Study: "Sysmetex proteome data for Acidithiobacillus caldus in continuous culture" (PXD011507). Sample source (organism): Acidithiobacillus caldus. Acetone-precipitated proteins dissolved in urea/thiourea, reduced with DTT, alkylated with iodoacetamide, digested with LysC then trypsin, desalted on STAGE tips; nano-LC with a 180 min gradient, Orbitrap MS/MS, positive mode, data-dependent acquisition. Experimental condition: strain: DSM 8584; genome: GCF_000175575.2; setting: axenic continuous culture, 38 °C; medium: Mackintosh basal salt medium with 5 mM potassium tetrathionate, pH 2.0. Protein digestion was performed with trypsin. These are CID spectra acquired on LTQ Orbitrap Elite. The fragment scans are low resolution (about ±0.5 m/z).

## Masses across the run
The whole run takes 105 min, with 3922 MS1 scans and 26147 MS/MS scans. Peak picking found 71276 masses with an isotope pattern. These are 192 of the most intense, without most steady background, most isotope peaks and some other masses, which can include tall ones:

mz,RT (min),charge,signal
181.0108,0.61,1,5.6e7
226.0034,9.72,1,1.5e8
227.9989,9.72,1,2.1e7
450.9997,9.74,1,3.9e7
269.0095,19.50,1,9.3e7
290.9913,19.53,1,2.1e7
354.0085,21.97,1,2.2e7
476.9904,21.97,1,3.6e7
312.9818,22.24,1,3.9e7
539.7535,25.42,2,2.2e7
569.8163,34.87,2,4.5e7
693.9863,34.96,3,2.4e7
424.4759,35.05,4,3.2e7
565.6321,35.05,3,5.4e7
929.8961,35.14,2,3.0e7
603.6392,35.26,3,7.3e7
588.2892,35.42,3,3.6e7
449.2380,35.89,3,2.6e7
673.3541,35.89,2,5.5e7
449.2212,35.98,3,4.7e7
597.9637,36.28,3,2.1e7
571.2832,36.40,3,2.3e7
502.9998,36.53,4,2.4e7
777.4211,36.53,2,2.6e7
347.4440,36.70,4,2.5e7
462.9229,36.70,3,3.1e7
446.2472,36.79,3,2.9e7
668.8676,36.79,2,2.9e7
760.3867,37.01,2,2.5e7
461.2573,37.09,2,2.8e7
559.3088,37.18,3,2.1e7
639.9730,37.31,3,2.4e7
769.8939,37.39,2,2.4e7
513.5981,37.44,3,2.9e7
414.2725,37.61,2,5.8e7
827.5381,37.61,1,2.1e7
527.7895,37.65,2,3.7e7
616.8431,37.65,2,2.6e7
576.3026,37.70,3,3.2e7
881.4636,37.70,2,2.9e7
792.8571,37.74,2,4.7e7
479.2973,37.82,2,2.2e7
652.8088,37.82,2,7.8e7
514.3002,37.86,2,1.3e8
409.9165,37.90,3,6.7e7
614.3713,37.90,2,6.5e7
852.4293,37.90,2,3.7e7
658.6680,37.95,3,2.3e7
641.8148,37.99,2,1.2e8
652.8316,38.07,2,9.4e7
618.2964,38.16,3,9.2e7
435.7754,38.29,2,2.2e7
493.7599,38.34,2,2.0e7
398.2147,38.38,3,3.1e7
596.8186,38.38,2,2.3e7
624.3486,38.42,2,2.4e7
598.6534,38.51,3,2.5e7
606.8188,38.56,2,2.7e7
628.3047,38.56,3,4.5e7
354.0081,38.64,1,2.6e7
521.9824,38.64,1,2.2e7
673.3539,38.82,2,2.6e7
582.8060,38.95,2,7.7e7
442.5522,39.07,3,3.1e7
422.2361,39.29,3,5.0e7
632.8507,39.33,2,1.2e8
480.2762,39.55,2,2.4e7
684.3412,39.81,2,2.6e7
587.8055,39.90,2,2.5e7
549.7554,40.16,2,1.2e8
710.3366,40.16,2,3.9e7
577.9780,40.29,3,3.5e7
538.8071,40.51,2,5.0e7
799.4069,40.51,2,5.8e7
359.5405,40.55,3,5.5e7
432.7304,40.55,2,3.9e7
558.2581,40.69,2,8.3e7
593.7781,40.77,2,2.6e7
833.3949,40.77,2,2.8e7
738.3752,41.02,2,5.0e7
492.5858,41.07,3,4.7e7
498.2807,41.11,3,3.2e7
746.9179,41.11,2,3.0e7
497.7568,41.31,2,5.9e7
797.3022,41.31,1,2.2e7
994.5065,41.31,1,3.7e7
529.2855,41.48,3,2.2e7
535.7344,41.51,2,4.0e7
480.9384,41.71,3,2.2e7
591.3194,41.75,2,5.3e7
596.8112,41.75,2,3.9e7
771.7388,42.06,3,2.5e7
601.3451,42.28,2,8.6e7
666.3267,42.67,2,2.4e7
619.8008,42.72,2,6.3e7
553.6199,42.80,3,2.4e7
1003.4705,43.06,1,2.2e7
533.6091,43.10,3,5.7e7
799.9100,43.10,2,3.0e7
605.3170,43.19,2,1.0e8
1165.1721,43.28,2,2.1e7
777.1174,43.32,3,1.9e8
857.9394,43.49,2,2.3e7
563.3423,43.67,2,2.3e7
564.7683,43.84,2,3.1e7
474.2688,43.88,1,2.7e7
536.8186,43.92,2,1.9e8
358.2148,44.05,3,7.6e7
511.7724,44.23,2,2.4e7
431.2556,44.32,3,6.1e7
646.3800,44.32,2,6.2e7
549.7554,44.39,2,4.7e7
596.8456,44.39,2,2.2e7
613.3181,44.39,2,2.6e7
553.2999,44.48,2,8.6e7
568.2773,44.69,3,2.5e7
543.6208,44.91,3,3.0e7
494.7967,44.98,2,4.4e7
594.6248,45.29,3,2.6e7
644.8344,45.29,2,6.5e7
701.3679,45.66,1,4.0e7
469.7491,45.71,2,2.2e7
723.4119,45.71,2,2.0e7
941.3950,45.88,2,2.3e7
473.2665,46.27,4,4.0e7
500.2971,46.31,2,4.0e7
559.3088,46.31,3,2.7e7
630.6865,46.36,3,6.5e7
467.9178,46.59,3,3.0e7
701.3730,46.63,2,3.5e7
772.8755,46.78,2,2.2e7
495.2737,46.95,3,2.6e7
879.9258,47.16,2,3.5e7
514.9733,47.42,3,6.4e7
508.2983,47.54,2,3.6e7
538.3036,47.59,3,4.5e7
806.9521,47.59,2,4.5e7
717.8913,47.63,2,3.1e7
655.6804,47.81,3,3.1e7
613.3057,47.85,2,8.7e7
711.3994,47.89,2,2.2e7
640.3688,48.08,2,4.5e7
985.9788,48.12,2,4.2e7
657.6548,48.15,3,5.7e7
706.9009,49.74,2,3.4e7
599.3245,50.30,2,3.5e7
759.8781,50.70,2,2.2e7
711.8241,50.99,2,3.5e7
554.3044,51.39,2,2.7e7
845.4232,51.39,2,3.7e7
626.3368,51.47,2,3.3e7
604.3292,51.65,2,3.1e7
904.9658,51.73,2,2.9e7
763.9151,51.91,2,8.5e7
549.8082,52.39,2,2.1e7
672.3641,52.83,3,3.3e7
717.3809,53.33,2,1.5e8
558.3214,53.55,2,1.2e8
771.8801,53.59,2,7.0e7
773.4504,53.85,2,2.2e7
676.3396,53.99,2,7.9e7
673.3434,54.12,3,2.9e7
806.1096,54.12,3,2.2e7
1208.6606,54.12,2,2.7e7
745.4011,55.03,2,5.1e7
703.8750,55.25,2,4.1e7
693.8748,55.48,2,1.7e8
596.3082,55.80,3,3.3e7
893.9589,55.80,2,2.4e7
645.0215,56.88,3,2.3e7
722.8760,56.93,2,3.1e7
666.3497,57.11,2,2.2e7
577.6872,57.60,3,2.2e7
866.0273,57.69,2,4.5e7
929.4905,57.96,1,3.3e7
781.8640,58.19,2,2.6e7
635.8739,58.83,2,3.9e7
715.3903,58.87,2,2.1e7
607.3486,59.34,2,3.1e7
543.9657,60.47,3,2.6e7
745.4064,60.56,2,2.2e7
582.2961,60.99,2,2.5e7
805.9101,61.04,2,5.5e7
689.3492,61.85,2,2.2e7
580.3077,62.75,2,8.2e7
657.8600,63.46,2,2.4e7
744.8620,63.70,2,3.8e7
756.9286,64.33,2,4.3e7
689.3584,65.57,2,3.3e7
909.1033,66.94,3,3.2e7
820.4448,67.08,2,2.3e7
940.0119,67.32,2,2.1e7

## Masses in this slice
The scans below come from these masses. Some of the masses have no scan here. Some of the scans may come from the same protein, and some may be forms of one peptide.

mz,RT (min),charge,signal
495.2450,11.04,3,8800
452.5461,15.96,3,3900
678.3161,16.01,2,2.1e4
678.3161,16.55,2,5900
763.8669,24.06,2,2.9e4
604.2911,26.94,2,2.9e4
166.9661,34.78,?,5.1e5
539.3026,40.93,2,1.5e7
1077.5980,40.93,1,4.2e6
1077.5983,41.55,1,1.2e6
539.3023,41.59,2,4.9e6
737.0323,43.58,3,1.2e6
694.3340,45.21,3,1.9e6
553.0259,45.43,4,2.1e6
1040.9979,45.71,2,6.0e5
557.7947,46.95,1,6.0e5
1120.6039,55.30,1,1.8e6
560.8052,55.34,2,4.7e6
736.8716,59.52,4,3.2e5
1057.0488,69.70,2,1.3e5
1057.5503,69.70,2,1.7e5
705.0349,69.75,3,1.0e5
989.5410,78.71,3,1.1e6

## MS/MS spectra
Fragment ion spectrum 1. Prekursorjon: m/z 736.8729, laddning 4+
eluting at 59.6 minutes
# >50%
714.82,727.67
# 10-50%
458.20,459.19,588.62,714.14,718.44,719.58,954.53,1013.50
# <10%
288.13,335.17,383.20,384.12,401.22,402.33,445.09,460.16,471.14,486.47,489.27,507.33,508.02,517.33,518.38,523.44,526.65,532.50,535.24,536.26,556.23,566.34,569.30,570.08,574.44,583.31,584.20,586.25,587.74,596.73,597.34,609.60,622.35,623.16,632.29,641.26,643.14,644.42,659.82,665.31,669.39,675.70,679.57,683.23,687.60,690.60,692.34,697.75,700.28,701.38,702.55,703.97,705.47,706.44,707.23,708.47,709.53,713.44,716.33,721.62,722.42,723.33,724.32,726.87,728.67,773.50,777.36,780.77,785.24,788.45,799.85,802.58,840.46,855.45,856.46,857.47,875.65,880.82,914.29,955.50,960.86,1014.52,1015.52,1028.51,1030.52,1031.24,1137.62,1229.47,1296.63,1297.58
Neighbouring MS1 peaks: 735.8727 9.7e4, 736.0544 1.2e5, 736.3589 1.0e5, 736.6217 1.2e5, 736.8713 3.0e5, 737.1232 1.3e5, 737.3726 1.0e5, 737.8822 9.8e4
Leading candidate: no peptide assigned

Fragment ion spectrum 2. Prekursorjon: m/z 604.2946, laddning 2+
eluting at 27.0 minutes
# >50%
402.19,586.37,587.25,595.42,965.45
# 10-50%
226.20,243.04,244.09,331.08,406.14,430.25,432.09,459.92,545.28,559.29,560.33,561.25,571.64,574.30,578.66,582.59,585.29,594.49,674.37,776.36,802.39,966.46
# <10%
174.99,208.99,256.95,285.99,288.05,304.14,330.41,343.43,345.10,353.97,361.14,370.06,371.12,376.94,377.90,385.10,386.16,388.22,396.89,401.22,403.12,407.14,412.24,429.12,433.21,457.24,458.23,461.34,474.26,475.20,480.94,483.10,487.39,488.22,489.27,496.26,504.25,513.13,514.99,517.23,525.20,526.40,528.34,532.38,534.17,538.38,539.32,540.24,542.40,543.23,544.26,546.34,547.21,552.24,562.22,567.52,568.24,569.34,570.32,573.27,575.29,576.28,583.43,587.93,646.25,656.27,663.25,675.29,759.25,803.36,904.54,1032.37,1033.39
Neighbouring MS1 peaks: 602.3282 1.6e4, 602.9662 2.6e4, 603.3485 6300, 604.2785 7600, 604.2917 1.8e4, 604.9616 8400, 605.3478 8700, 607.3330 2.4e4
Leading candidate: NQYQEIQER - 0.90
From: Uncharacterized protein (BAE27_08300, A0A1E7YYT1)
Fragment annotation: y1 (174.99); b2-NH3 (226.20); b2 (243.04); y2 (304.14); b3-H2O (388.22); y6^2 (402.19); b3 (406.14); b3 isotope (407.14); y3 (432.09); y3 isotope (433.21); b4-NH3 (517.23); b4 (534.17); y4 (545.28); y4 isotope (546.34); y8^2 (547.21); precursor-H2O^2 (595.42); b5-NH3 (646.25); y5-H2O (656.27); b5 (663.25); y5 (674.37); y5 isotope (675.29); b6 (776.36); y6 (802.39); y6 isotope (803.36); b7 (904.54); y7 (965.45); y7 isotope (966.46); b8 (1033.39)

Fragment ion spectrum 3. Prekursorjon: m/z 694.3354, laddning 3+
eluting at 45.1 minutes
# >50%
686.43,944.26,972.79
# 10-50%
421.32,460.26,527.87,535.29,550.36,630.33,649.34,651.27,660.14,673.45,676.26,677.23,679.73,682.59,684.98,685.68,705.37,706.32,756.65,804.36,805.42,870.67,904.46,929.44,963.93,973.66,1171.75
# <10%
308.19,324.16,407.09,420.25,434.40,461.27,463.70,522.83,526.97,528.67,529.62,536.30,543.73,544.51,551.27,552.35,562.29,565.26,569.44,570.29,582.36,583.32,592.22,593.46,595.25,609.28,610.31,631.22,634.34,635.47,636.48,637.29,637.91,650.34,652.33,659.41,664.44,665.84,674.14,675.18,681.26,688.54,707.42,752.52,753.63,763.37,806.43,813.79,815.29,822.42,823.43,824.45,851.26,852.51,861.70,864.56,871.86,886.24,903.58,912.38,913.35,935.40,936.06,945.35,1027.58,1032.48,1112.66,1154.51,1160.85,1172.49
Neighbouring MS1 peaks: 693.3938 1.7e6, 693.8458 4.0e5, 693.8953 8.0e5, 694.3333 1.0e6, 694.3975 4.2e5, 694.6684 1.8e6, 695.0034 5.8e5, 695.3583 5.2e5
Leading candidate: HGFIDRAEQYTNSQGTTR - 0.99
From: Heterodisulfide reductase subunit A (hdrA, A0A088S9J9)
Fragment annotation: b3-H2O (324.16); b9^2 (527.87); y5 (562.29); b10^2 (609.28); y6 (649.34); b11^2 (660.14); y13^2 (756.65); y7 (763.37); y8 (864.56); y15^2 (870.67); y16^2 (944.26); y17^2 (972.79); y9 (1027.58)

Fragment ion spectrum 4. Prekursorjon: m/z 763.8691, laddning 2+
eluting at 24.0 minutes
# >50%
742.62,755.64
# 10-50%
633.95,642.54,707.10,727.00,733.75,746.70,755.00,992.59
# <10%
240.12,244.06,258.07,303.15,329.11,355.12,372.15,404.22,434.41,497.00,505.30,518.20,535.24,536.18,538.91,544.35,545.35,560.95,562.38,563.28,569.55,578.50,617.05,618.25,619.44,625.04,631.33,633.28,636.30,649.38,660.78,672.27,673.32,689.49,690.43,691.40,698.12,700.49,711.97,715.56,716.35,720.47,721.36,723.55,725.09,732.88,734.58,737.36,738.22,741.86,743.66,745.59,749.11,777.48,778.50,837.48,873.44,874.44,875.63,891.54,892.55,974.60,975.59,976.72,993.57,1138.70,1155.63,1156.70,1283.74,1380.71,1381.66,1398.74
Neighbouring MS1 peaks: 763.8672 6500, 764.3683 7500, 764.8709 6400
Leading candidate: (carb)-AEQYTNSQGTTRK - 0.85
From: Heterodisulfide reductase subunit A (hdrA, A0A088S9J9)
Fragment annotation: b3 (372.15); b4 (535.24); b4 isotope (536.18); y5 (562.38); y5 isotope (563.28); y10-H2O^2 (569.55); y10^2 (578.50); y11-H2O^2 (633.28); b5 (636.30); y11^2 (642.54); y6 (690.43); y6 isotope (691.40); y12-H2O^2 (698.12); y12^2 (707.10); precursor-H2O^2 (755.00); y7 (777.48); y7 isotope (778.50); b7 (837.48); y8-NH3 (874.44); y8-NH3 isotope (875.63); y8 (891.54); y8 isotope (892.55); y9-NH3 (975.59); y9-NH3 isotope (976.72); y9 (992.59); y9 isotope (993.57); y10-NH3 (1138.70); y10 (1155.63); y10 isotope (1156.70); b12 (1380.71); b12 isotope (1381.66)

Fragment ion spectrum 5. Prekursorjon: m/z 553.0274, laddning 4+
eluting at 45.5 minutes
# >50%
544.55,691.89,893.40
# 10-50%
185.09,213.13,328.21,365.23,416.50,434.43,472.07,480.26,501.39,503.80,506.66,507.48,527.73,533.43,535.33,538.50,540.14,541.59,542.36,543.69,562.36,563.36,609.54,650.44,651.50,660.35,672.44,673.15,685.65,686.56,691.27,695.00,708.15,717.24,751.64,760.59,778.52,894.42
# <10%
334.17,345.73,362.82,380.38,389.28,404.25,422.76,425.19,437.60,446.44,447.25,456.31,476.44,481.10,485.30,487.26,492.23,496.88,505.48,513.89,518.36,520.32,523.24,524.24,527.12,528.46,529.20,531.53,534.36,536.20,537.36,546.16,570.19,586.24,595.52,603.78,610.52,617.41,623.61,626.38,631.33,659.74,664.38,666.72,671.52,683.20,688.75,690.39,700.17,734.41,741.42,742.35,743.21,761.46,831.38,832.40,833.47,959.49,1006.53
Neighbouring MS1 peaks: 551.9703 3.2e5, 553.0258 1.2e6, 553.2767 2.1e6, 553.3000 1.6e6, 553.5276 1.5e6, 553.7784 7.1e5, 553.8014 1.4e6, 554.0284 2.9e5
Compared with scan 3, the neutral mass is about 128.10 Da heavier. The peaks in common include that scan's b9^2 and b10^2. Moved by the same mass: that scan's y5 to 690.39 (y6 here).
Leading candidate: HGFIDRAEQYTNSQGTTRK - 0.99
From: Heterodisulfide reductase subunit A (hdrA, A0A088S9J9)
Fragment annotation: y7^2 (389.28); y3 (404.25); y4-H2O (487.26); y9^2 (496.88); b13^3 (507.48); b9^2 (527.73); y5 (562.36); y5 isotope (563.36); b5 (570.19); b10^2 (609.54); y6-H2O or y17^3 (672.44); y6 (690.39); b12^2 (717.24); y13^2 (742.35); b13^2 (760.59)

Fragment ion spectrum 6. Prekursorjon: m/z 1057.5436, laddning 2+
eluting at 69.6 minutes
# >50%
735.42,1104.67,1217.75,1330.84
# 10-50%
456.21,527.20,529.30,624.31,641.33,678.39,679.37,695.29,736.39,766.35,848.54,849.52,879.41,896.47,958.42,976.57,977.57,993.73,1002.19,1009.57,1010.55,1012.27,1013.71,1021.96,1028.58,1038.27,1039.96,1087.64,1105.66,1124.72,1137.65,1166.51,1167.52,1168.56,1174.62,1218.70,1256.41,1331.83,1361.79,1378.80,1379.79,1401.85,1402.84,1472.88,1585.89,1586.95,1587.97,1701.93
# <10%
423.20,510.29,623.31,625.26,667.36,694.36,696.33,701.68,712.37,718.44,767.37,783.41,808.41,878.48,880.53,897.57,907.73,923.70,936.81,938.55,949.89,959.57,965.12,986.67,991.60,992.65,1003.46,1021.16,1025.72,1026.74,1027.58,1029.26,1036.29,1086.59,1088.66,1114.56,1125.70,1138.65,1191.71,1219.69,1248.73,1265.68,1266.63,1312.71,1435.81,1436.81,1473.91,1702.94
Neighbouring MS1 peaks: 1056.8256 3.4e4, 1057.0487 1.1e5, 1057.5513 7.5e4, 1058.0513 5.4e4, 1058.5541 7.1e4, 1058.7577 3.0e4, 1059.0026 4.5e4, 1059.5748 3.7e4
Leading candidate: APGWDNAALLQQLGPASFTR at M+1 - 0.85
From: NADPH-dependent 7-cyano-7-deazaguanine reductase (queF, A0A1E7YU88)
Fragment annotation: y3 (423.20); y4 (510.29); b5 (527.20); b6-H2O (623.31); b6-NH3 (624.31); b6-NH3 isotope (625.26); b6 (641.33); y6 (678.39); y6 isotope (679.37); b7-H2O (694.36); b7-NH3 (695.29); b7-NH3 isotope (696.33); y13^2 (701.68); b7 (712.37); y7-NH3 (718.44); y7 (735.42); y7 isotope (736.39); b8-NH3 (766.35); b8-NH3 isotope (767.37); b8 (783.41); y8 (848.54); y8 isotope (849.52); b9-H2O (878.48); b9-NH3 (879.41); b9-NH3 isotope (880.53); b9 (896.47); b9 isotope (897.57); y9 (976.57); y9 isotope (977.57); b10-H2O (991.60); b10-NH3 (992.65); b10 (1009.57); b10 isotope (1010.55); y10-H2O (1086.59); y10-NH3 (1087.64); y10-NH3 isotope (1088.66); y10 (1104.67); y10 isotope (1105.66); b11 (1137.65); b11 isotope (1138.65); y11 (1217.75); y11 isotope (1218.70); b12-NH3 (1248.73); b12 (1265.68); b12 isotope (1266.63); y12-H2O (1312.71); y12 (1330.84); y12 isotope (1331.83); b13-NH3 (1361.79); b13 (1378.80); b13 isotope (1379.79); y13 (1401.85); y13 isotope (1402.84); b14 (1435.81); b14 isotope (1436.81); y14 (1472.88); y14 isotope (1473.91); b16-H2O (1585.89); y15 (1586.95); y15 isotope (1587.97); y16 (1701.93); y16 isotope (1702.94)

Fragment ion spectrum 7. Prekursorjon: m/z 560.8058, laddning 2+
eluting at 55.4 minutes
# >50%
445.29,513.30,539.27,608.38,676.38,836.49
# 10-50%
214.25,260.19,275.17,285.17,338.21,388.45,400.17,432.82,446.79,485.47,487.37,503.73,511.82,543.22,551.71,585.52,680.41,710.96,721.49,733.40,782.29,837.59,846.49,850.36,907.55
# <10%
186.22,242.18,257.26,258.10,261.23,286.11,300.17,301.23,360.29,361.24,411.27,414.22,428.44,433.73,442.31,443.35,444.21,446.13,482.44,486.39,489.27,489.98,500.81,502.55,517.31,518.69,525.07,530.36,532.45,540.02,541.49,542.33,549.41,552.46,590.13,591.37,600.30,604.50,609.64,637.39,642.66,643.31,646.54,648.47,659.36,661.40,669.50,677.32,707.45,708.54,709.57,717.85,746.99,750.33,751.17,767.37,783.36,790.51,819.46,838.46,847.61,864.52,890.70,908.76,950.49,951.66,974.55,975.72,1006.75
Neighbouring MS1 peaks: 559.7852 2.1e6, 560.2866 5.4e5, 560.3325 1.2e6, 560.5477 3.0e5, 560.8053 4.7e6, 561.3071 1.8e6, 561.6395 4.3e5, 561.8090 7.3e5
Leading candidate: (carb)-AVADLYGLQK - 0.90
From: Heterodisulfide reductase subunit A (hdrA, A0A088S9J9)
Fragment annotation: a2 (186.22); b2 (214.25); y2 (275.17); b3 (285.17); y3 (388.45); b4 (400.17); y4 (445.29); y4 isotope (446.13); y9^2 (503.73); b5 (513.30); precursor-H2O^2 (551.71); y5-NH3 (591.37); y5 (608.38); b6 (676.38); b6 isotope (677.32); y6 (721.49); b7 (733.40); y7-NH3 (819.46); y7 (836.49); y7 isotope (837.59); b8 (846.49); b8 isotope (847.61); y8 (907.55); b9 (974.55); b9 isotope (975.72); y9 (1006.75)

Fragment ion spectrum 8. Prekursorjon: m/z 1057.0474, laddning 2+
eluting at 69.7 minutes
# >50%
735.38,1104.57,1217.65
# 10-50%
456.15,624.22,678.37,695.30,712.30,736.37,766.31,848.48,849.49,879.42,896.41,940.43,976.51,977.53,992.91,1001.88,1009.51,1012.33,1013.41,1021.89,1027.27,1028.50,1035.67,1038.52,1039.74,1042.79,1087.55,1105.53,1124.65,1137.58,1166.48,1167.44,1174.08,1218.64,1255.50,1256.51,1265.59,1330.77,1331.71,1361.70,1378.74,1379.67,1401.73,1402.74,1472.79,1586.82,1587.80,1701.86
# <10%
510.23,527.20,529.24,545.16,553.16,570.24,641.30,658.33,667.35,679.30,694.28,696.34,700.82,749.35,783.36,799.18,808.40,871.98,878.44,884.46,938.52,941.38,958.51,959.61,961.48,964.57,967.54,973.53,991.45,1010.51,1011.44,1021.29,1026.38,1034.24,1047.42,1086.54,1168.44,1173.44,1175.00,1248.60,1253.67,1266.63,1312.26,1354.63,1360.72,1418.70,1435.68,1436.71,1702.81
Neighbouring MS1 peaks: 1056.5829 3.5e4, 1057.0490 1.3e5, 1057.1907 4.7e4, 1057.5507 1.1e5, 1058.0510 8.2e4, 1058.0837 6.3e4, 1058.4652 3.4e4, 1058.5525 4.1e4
Leading candidate: APGWDNAALLQQLGPASFTR - 0.99
From: NADPH-dependent 7-cyano-7-deazaguanine reductase (queF, A0A1E7YU88)
Fragment annotation: y4 (510.23); b5 (527.20); b6-NH3 (624.22); b6 (641.30); y6 (678.37); y6 isotope (679.30); b7-H2O (694.28); b7-NH3 (695.30); b7-NH3 isotope (696.34); b7 (712.30); y7 (735.38); y7 isotope (736.37); b8-NH3 (766.31); b8 (783.36); y8 (848.48); y8 isotope (849.49); b9-H2O (878.44); b9-NH3 (879.42); b9 (896.41); y9-H2O (958.51); y9 (976.51); y9 isotope (977.53); b10-H2O (991.45); b10 (1009.51); b10 isotope (1010.51); y10-H2O (1086.54); y10-NH3 (1087.55); y10 (1104.57); y10 isotope (1105.53); b11 (1137.58); y11 (1217.65); y11 isotope (1218.64); b12-NH3 (1248.60); b12 (1265.59); b12 isotope (1266.63); y12 (1330.77); y12 isotope (1331.71); b13-H2O (1360.72); b13-NH3 (1361.70); b13 (1378.74); b13 isotope (1379.67); y13 (1401.73); y13 isotope (1402.74); b14-NH3 (1418.70); b14 (1435.68); b14 isotope (1436.71); y14 (1472.79); y15 (1586.82); y15 isotope (1587.80); y16 (1701.86); y16 isotope (1702.81)

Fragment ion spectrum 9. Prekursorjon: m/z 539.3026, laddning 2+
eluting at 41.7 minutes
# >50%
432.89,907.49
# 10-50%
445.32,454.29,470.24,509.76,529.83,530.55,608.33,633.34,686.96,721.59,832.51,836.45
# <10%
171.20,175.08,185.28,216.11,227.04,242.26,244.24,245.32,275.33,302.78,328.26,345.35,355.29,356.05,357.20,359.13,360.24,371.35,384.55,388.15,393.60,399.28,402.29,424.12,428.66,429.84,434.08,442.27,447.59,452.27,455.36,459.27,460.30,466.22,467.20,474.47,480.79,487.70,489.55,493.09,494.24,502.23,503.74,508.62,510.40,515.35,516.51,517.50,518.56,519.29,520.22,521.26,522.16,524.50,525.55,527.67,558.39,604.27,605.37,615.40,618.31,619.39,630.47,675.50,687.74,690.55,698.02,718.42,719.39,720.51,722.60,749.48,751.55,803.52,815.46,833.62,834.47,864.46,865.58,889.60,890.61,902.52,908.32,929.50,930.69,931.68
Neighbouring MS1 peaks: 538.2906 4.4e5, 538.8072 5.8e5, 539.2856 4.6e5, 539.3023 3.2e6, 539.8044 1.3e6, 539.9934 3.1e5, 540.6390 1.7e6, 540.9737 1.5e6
Relative to scan 7, the neutral mass is about 43.01 Da lighter. Recurring here: that scan's y2, y4, y5, y6, y7 and y8. Shifted by that mass: scan 7's b2 to 171.20, b3 to 242.26, b4 to 357.20, b5 to 470.24, b6 to 633.34.
Leading candidate: AVADLYGLQK - 0.99
From: Heterodisulfide reductase subunit A (hdrA, A0A088S9J9)
Fragment annotation: b2 (171.20); b3 (242.26); y2 (275.33); b4 (357.20); y4 (445.32); b5-H2O (452.27); y8^2 (454.29); b5 (470.24); precursor-H2O^2 (530.55); y5 (608.33); b6 (633.34); y6 (721.59); y6 isotope (722.60); b8 (803.52); y7 (836.45); y8 (907.49); y8 isotope (908.32)

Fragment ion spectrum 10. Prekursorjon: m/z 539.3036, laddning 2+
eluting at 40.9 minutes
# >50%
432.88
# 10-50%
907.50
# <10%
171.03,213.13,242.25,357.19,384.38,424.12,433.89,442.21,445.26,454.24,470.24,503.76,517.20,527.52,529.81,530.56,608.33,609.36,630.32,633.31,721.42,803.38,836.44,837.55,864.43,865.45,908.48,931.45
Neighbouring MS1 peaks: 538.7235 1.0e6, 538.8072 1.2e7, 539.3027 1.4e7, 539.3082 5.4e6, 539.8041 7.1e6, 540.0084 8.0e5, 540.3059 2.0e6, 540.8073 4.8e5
The same precursor as scan 9. Shared peaks include scan 9's b6, b8, y4, y5, y6, y7, y8 and y8^2.
Leading candidate: AVADLYGLQK - 0.99
From: Heterodisulfide reductase subunit A (hdrA, A0A088S9J9)
Fragment annotation: b2 (171.03); b4 (357.19); y4 (445.26); y8^2 (454.24); b5 (470.24); y5 (608.33); y5 isotope (609.36); b6 (633.31); y6 (721.42); b8 (803.38); y7 (836.44); y7 isotope (837.55); y8 (907.50); y8 isotope (908.48); b9 (931.45)

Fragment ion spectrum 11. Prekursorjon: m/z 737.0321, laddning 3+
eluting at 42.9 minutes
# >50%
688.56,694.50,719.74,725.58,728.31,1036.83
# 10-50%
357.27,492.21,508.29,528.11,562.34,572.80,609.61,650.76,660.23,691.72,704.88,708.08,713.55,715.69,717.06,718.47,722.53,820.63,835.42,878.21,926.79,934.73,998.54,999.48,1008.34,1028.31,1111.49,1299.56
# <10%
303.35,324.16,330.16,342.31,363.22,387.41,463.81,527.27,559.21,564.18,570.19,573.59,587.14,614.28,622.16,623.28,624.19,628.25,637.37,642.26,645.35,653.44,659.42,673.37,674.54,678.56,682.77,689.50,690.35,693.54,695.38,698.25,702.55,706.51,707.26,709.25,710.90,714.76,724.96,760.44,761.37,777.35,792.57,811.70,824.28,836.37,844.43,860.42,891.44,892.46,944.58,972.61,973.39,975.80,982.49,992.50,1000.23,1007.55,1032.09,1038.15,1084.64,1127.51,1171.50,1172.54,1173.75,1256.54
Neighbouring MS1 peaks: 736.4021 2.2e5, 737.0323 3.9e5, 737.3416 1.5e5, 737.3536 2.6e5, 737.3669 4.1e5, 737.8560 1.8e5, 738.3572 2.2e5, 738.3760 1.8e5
Same neutral mass as scan 5, in a different charge state, but 3 min earlier. Recurring here: that scan's b5, b9^2, b10^2, b12^2, y5 and y6.
Leading candidate: HGFIDRAEQYTNSQGTTRK - 0.99
From: Heterodisulfide reductase subunit A (hdrA, A0A088S9J9)
Fragment annotation: y2 (303.35); b3-H2O (324.16); b3 (342.31); b9^2 (528.11); y5 (562.34); b5 (570.19); b10^2 (609.61); b11-H2O^2 (650.76); b11^2 (660.23); b18^3 (688.56); y6 (690.35); y18^3 (691.72); y12^2 (707.26); b12^2 (717.06); y7 (777.35); y14^2 (820.63); y15^2 (878.21); y8 (891.44); y8 isotope (892.46); y16^2 (934.73); y9 (992.50); y17^2 (1008.34); b18^2 (1032.09); y18^2 (1036.83)

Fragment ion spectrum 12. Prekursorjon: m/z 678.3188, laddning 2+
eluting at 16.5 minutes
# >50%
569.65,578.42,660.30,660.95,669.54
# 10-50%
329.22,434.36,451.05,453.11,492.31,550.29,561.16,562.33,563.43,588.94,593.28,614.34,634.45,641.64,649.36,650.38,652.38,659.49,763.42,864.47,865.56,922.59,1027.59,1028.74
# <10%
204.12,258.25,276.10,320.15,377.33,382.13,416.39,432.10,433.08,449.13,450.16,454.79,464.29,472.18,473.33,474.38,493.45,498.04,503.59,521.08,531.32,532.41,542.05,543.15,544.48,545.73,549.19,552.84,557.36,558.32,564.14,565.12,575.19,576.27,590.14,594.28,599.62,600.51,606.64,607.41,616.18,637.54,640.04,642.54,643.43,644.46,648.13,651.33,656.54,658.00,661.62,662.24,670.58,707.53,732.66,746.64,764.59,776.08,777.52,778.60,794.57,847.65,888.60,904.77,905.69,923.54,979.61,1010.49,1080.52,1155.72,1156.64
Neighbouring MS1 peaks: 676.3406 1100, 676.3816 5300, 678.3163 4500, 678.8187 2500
Compared with scan 3, this peptide measures about 725.36 Da lighter. Shared peaks include that scan's y5, y6, y7, y8 and y9.
Leading candidate: AEQYTNSQGTTR - 0.99
From: Heterodisulfide reductase subunit A (hdrA, A0A088S9J9)
Fragment annotation: y2-H2O (258.25); y2 (276.10); b3 (329.22); y3 (377.33); y4 (434.36); a4 (464.29); b4 (492.31); b4 isotope (493.45); y5 (562.33); y10^2 (578.42); b5 (593.28); y6 (649.36); y6 isotope (650.38); precursor-H2O^2 (669.54); y7 (763.42); y7 isotope (764.59); y8 (864.47); y8 isotope (865.56); y9-NH3 (1010.49); y9 (1027.59); y9 isotope (1028.74); b10 (1080.52)

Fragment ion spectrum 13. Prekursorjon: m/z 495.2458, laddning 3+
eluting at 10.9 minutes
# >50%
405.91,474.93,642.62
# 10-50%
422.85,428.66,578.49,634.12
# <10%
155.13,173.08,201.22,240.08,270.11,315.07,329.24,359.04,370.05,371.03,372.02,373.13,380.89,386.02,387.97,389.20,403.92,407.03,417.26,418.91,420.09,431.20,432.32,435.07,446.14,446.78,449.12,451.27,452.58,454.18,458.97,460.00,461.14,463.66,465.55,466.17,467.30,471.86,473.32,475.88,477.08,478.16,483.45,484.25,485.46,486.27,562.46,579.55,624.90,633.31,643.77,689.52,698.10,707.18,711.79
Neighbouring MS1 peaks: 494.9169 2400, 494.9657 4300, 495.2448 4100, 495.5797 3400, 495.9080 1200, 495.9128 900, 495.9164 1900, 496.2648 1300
Compared with scan 4, this peptide measures about 43.01 Da lighter. Recurring here: that scan's y10^2 and y11^2. Moved by the same mass: scan 4's b3 to 329.24.
Leading candidate: AEQYTNSQGTTRK - 0.95
From: Heterodisulfide reductase subunit A (hdrA, A0A088S9J9)
Fragment annotation: a2 (173.08); b2 (201.22); b3 (329.24); y11-H2O^3 (422.85); y11^3 (428.66); y10^2 (578.49); y11^2 (642.62)

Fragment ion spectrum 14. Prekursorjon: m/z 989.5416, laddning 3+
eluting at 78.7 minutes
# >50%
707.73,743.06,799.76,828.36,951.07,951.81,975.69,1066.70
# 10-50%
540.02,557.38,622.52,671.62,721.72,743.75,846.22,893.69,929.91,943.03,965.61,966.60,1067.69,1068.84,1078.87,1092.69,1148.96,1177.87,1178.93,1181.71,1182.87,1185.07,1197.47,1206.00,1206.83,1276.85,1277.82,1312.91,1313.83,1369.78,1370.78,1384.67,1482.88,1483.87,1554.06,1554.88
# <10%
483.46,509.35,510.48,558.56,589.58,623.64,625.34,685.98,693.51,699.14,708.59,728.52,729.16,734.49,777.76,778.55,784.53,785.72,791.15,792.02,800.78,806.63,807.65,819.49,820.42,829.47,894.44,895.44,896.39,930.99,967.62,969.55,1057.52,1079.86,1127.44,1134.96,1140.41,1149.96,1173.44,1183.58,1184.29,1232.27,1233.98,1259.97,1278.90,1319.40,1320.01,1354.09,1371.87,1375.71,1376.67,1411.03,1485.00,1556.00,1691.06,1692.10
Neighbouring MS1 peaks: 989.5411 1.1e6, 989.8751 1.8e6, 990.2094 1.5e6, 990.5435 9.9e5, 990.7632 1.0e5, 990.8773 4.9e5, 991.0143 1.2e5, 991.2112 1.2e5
Leading candidate: (carb)-RPIVIPMDIVVHAIGMDPNALNPEIAK - 0.70
From: Heterodisulfide reductase subunit A (hdrA, A0A088S9J9), if the peptide is right
Fragment annotation: b8^2 (483.46); b4 (509.35); b9^2 (540.02); y5 (557.38); y5 isotope (558.56); b10^2 (589.58); b5 (622.52); b5 isotope (623.64); b12^2 (707.73); b13^2 (743.06); y7 (784.53); b14^2 (799.76); b15^2 (828.36); y16^2 (846.22); b16^2 (893.69); b17^2 (951.07); b8 (965.61); b8 isotope (966.60); y9 (969.55); y10 (1066.70); y10 isotope (1067.69); b21^2 (1148.96); y22^2 (1173.44); b10 (1177.87); b10 isotope (1178.93); y11 (1181.71); y11 isotope (1182.87); b22^2 (1206.00); b11 (1276.85); b11 isotope (1277.82); y13 (1369.78); y13 isotope (1370.78); y26^2 (1384.67); b26^2 (1411.03); y14 (1482.88); y14 isotope (1483.87); y16 (1691.06); y16 isotope (1692.10)

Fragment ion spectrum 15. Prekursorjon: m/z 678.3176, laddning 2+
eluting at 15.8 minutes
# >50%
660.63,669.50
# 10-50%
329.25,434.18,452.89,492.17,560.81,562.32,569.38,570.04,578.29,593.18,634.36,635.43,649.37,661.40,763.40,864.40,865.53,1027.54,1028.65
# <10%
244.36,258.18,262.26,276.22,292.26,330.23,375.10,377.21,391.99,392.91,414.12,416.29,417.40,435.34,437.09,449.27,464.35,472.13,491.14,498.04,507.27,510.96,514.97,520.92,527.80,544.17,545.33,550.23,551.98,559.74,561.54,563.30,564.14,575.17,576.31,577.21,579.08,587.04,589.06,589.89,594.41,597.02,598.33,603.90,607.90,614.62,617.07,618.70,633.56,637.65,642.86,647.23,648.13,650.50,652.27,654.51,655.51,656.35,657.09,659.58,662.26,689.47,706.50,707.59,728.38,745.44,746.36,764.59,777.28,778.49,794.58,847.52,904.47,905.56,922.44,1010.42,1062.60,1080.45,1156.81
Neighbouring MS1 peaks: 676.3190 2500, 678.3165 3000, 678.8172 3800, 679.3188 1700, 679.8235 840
Same precursor as scan 12. The peaks in common include scan 12's y3, y4, y5, y6, y7, y8, y9 and y10^2.
Leading candidate: AEQYTNSQGTTR - 0.99
From: Heterodisulfide reductase subunit A (hdrA, A0A088S9J9)
Fragment annotation: y2-H2O (258.18); y2 (276.22); b3 (329.25); y3 (377.21); y4-H2O (416.29); y4 (434.18); y4 isotope (435.34); b4 (492.17); y5 (562.32); y10-H2O^2 (569.38); b5-H2O (575.17); y10^2 (578.29); b5 (593.18); y6 (649.37); y6 isotope (650.50); precursor-H2O^2 (669.50); y7-H2O (745.44); y7-NH3 (746.36); y7 (763.40); y7 isotope (764.59); b7-NH3 (777.28); y8 (864.40); y8 isotope (865.53); b8-H2O (904.47); b8-H2O isotope (905.56); b8 (922.44); y9 (1027.54); y9 isotope (1028.65); b10 (1080.45)

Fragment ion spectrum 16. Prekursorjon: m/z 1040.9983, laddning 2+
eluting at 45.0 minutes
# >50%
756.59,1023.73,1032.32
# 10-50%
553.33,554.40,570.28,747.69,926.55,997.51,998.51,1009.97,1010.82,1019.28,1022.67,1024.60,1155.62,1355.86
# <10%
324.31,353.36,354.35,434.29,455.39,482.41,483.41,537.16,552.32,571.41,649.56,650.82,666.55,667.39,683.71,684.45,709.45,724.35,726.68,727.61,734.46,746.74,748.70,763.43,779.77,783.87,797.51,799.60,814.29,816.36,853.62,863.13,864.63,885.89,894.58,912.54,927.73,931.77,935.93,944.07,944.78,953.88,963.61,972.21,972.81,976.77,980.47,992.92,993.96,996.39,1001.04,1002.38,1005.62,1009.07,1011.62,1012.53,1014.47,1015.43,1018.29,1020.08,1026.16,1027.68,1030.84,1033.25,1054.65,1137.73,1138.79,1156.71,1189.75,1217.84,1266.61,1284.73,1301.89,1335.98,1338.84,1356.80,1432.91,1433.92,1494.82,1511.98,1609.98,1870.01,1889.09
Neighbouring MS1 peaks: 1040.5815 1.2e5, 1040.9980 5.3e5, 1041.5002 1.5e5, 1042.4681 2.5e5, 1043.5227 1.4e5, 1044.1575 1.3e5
Same neutral mass as scan 3, in a different charge state and at about the same time. The peaks in common include that scan's y7, y8, y9, y13^2 and y16^2.
Leading candidate: HGFIDRAEQYTNSQGTTR - 0.99
From: Heterodisulfide reductase subunit A (hdrA, A0A088S9J9)
Fragment annotation: b3-H2O (324.31); y4 (434.29); b4 (455.39); b5-H2O (552.32); b5-NH3 (553.33); b5 (570.28); b5 isotope (571.41); b6-NH3 (709.45); y13-H2O^2 (747.69); y13^2 (756.59); y7 (763.43); b7 (797.51); y8 (864.63); b8 (926.55); b8 isotope (927.73); y16^2 (944.07); y9 (1027.68); precursor-H2O^2 (1032.32); b9 (1054.65); y10 (1155.62); y10 isotope (1156.71); y11-H2O (1266.61); y11 (1284.73); y12 (1355.86); y12 isotope (1356.80); y13-NH3 (1494.82); y16-NH3 (1870.01)

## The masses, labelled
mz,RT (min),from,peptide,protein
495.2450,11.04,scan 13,AEQYTNSQGTTRK,hdrA
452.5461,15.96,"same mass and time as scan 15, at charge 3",AEQYTNSQGTTR,hdrA
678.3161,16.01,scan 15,AEQYTNSQGTTR,hdrA
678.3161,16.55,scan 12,AEQYTNSQGTTR,hdrA
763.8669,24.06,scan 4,(carb)-AEQYTNSQGTTRK,hdrA
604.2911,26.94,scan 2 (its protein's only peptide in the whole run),NQYQEIQER,Uncharacterized protein (A0A1E7YYT1) (rests on one peptide)
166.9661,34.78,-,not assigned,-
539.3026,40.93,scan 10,AVADLYGLQK,hdrA
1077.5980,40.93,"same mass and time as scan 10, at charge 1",AVADLYGLQK,hdrA
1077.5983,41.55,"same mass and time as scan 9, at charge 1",AVADLYGLQK,hdrA
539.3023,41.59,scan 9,AVADLYGLQK,hdrA
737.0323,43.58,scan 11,HGFIDRAEQYTNSQGTTRK,hdrA
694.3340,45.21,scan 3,HGFIDRAEQYTNSQGTTR,hdrA
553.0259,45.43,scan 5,HGFIDRAEQYTNSQGTTRK,hdrA
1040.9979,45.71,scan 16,HGFIDRAEQYTNSQGTTR,hdrA
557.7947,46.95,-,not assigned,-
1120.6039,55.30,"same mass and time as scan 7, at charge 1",(carb)-AVADLYGLQK,hdrA
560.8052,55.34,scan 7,(carb)-AVADLYGLQK,hdrA
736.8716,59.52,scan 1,not assigned,-
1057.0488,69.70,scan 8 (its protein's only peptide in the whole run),APGWDNAALLQQLGPASFTR,queF (rests on one peptide)
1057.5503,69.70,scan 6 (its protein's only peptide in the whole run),APGWDNAALLQQLGPASFTR at M+1,queF (rests on one peptide)
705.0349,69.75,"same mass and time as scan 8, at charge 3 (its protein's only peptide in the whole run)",APGWDNAALLQQLGPASFTR,queF (rests on one peptide)
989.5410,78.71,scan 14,(carb)-RPIVIPMDIVVHAIGMDPNALNPEIAK (uncertain),"hdrA, if the peptide is right"

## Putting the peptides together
- Scans 3, 4, 5, 7, 9, 10, 11, 12, 13, 15 and 16: 5 peptides of Heterodisulfide reductase subunit A (hdrA, A0A088S9J9). These scans cover residues 284-302 and 330-339 of its 340 residues. Scan 14 may belong here too.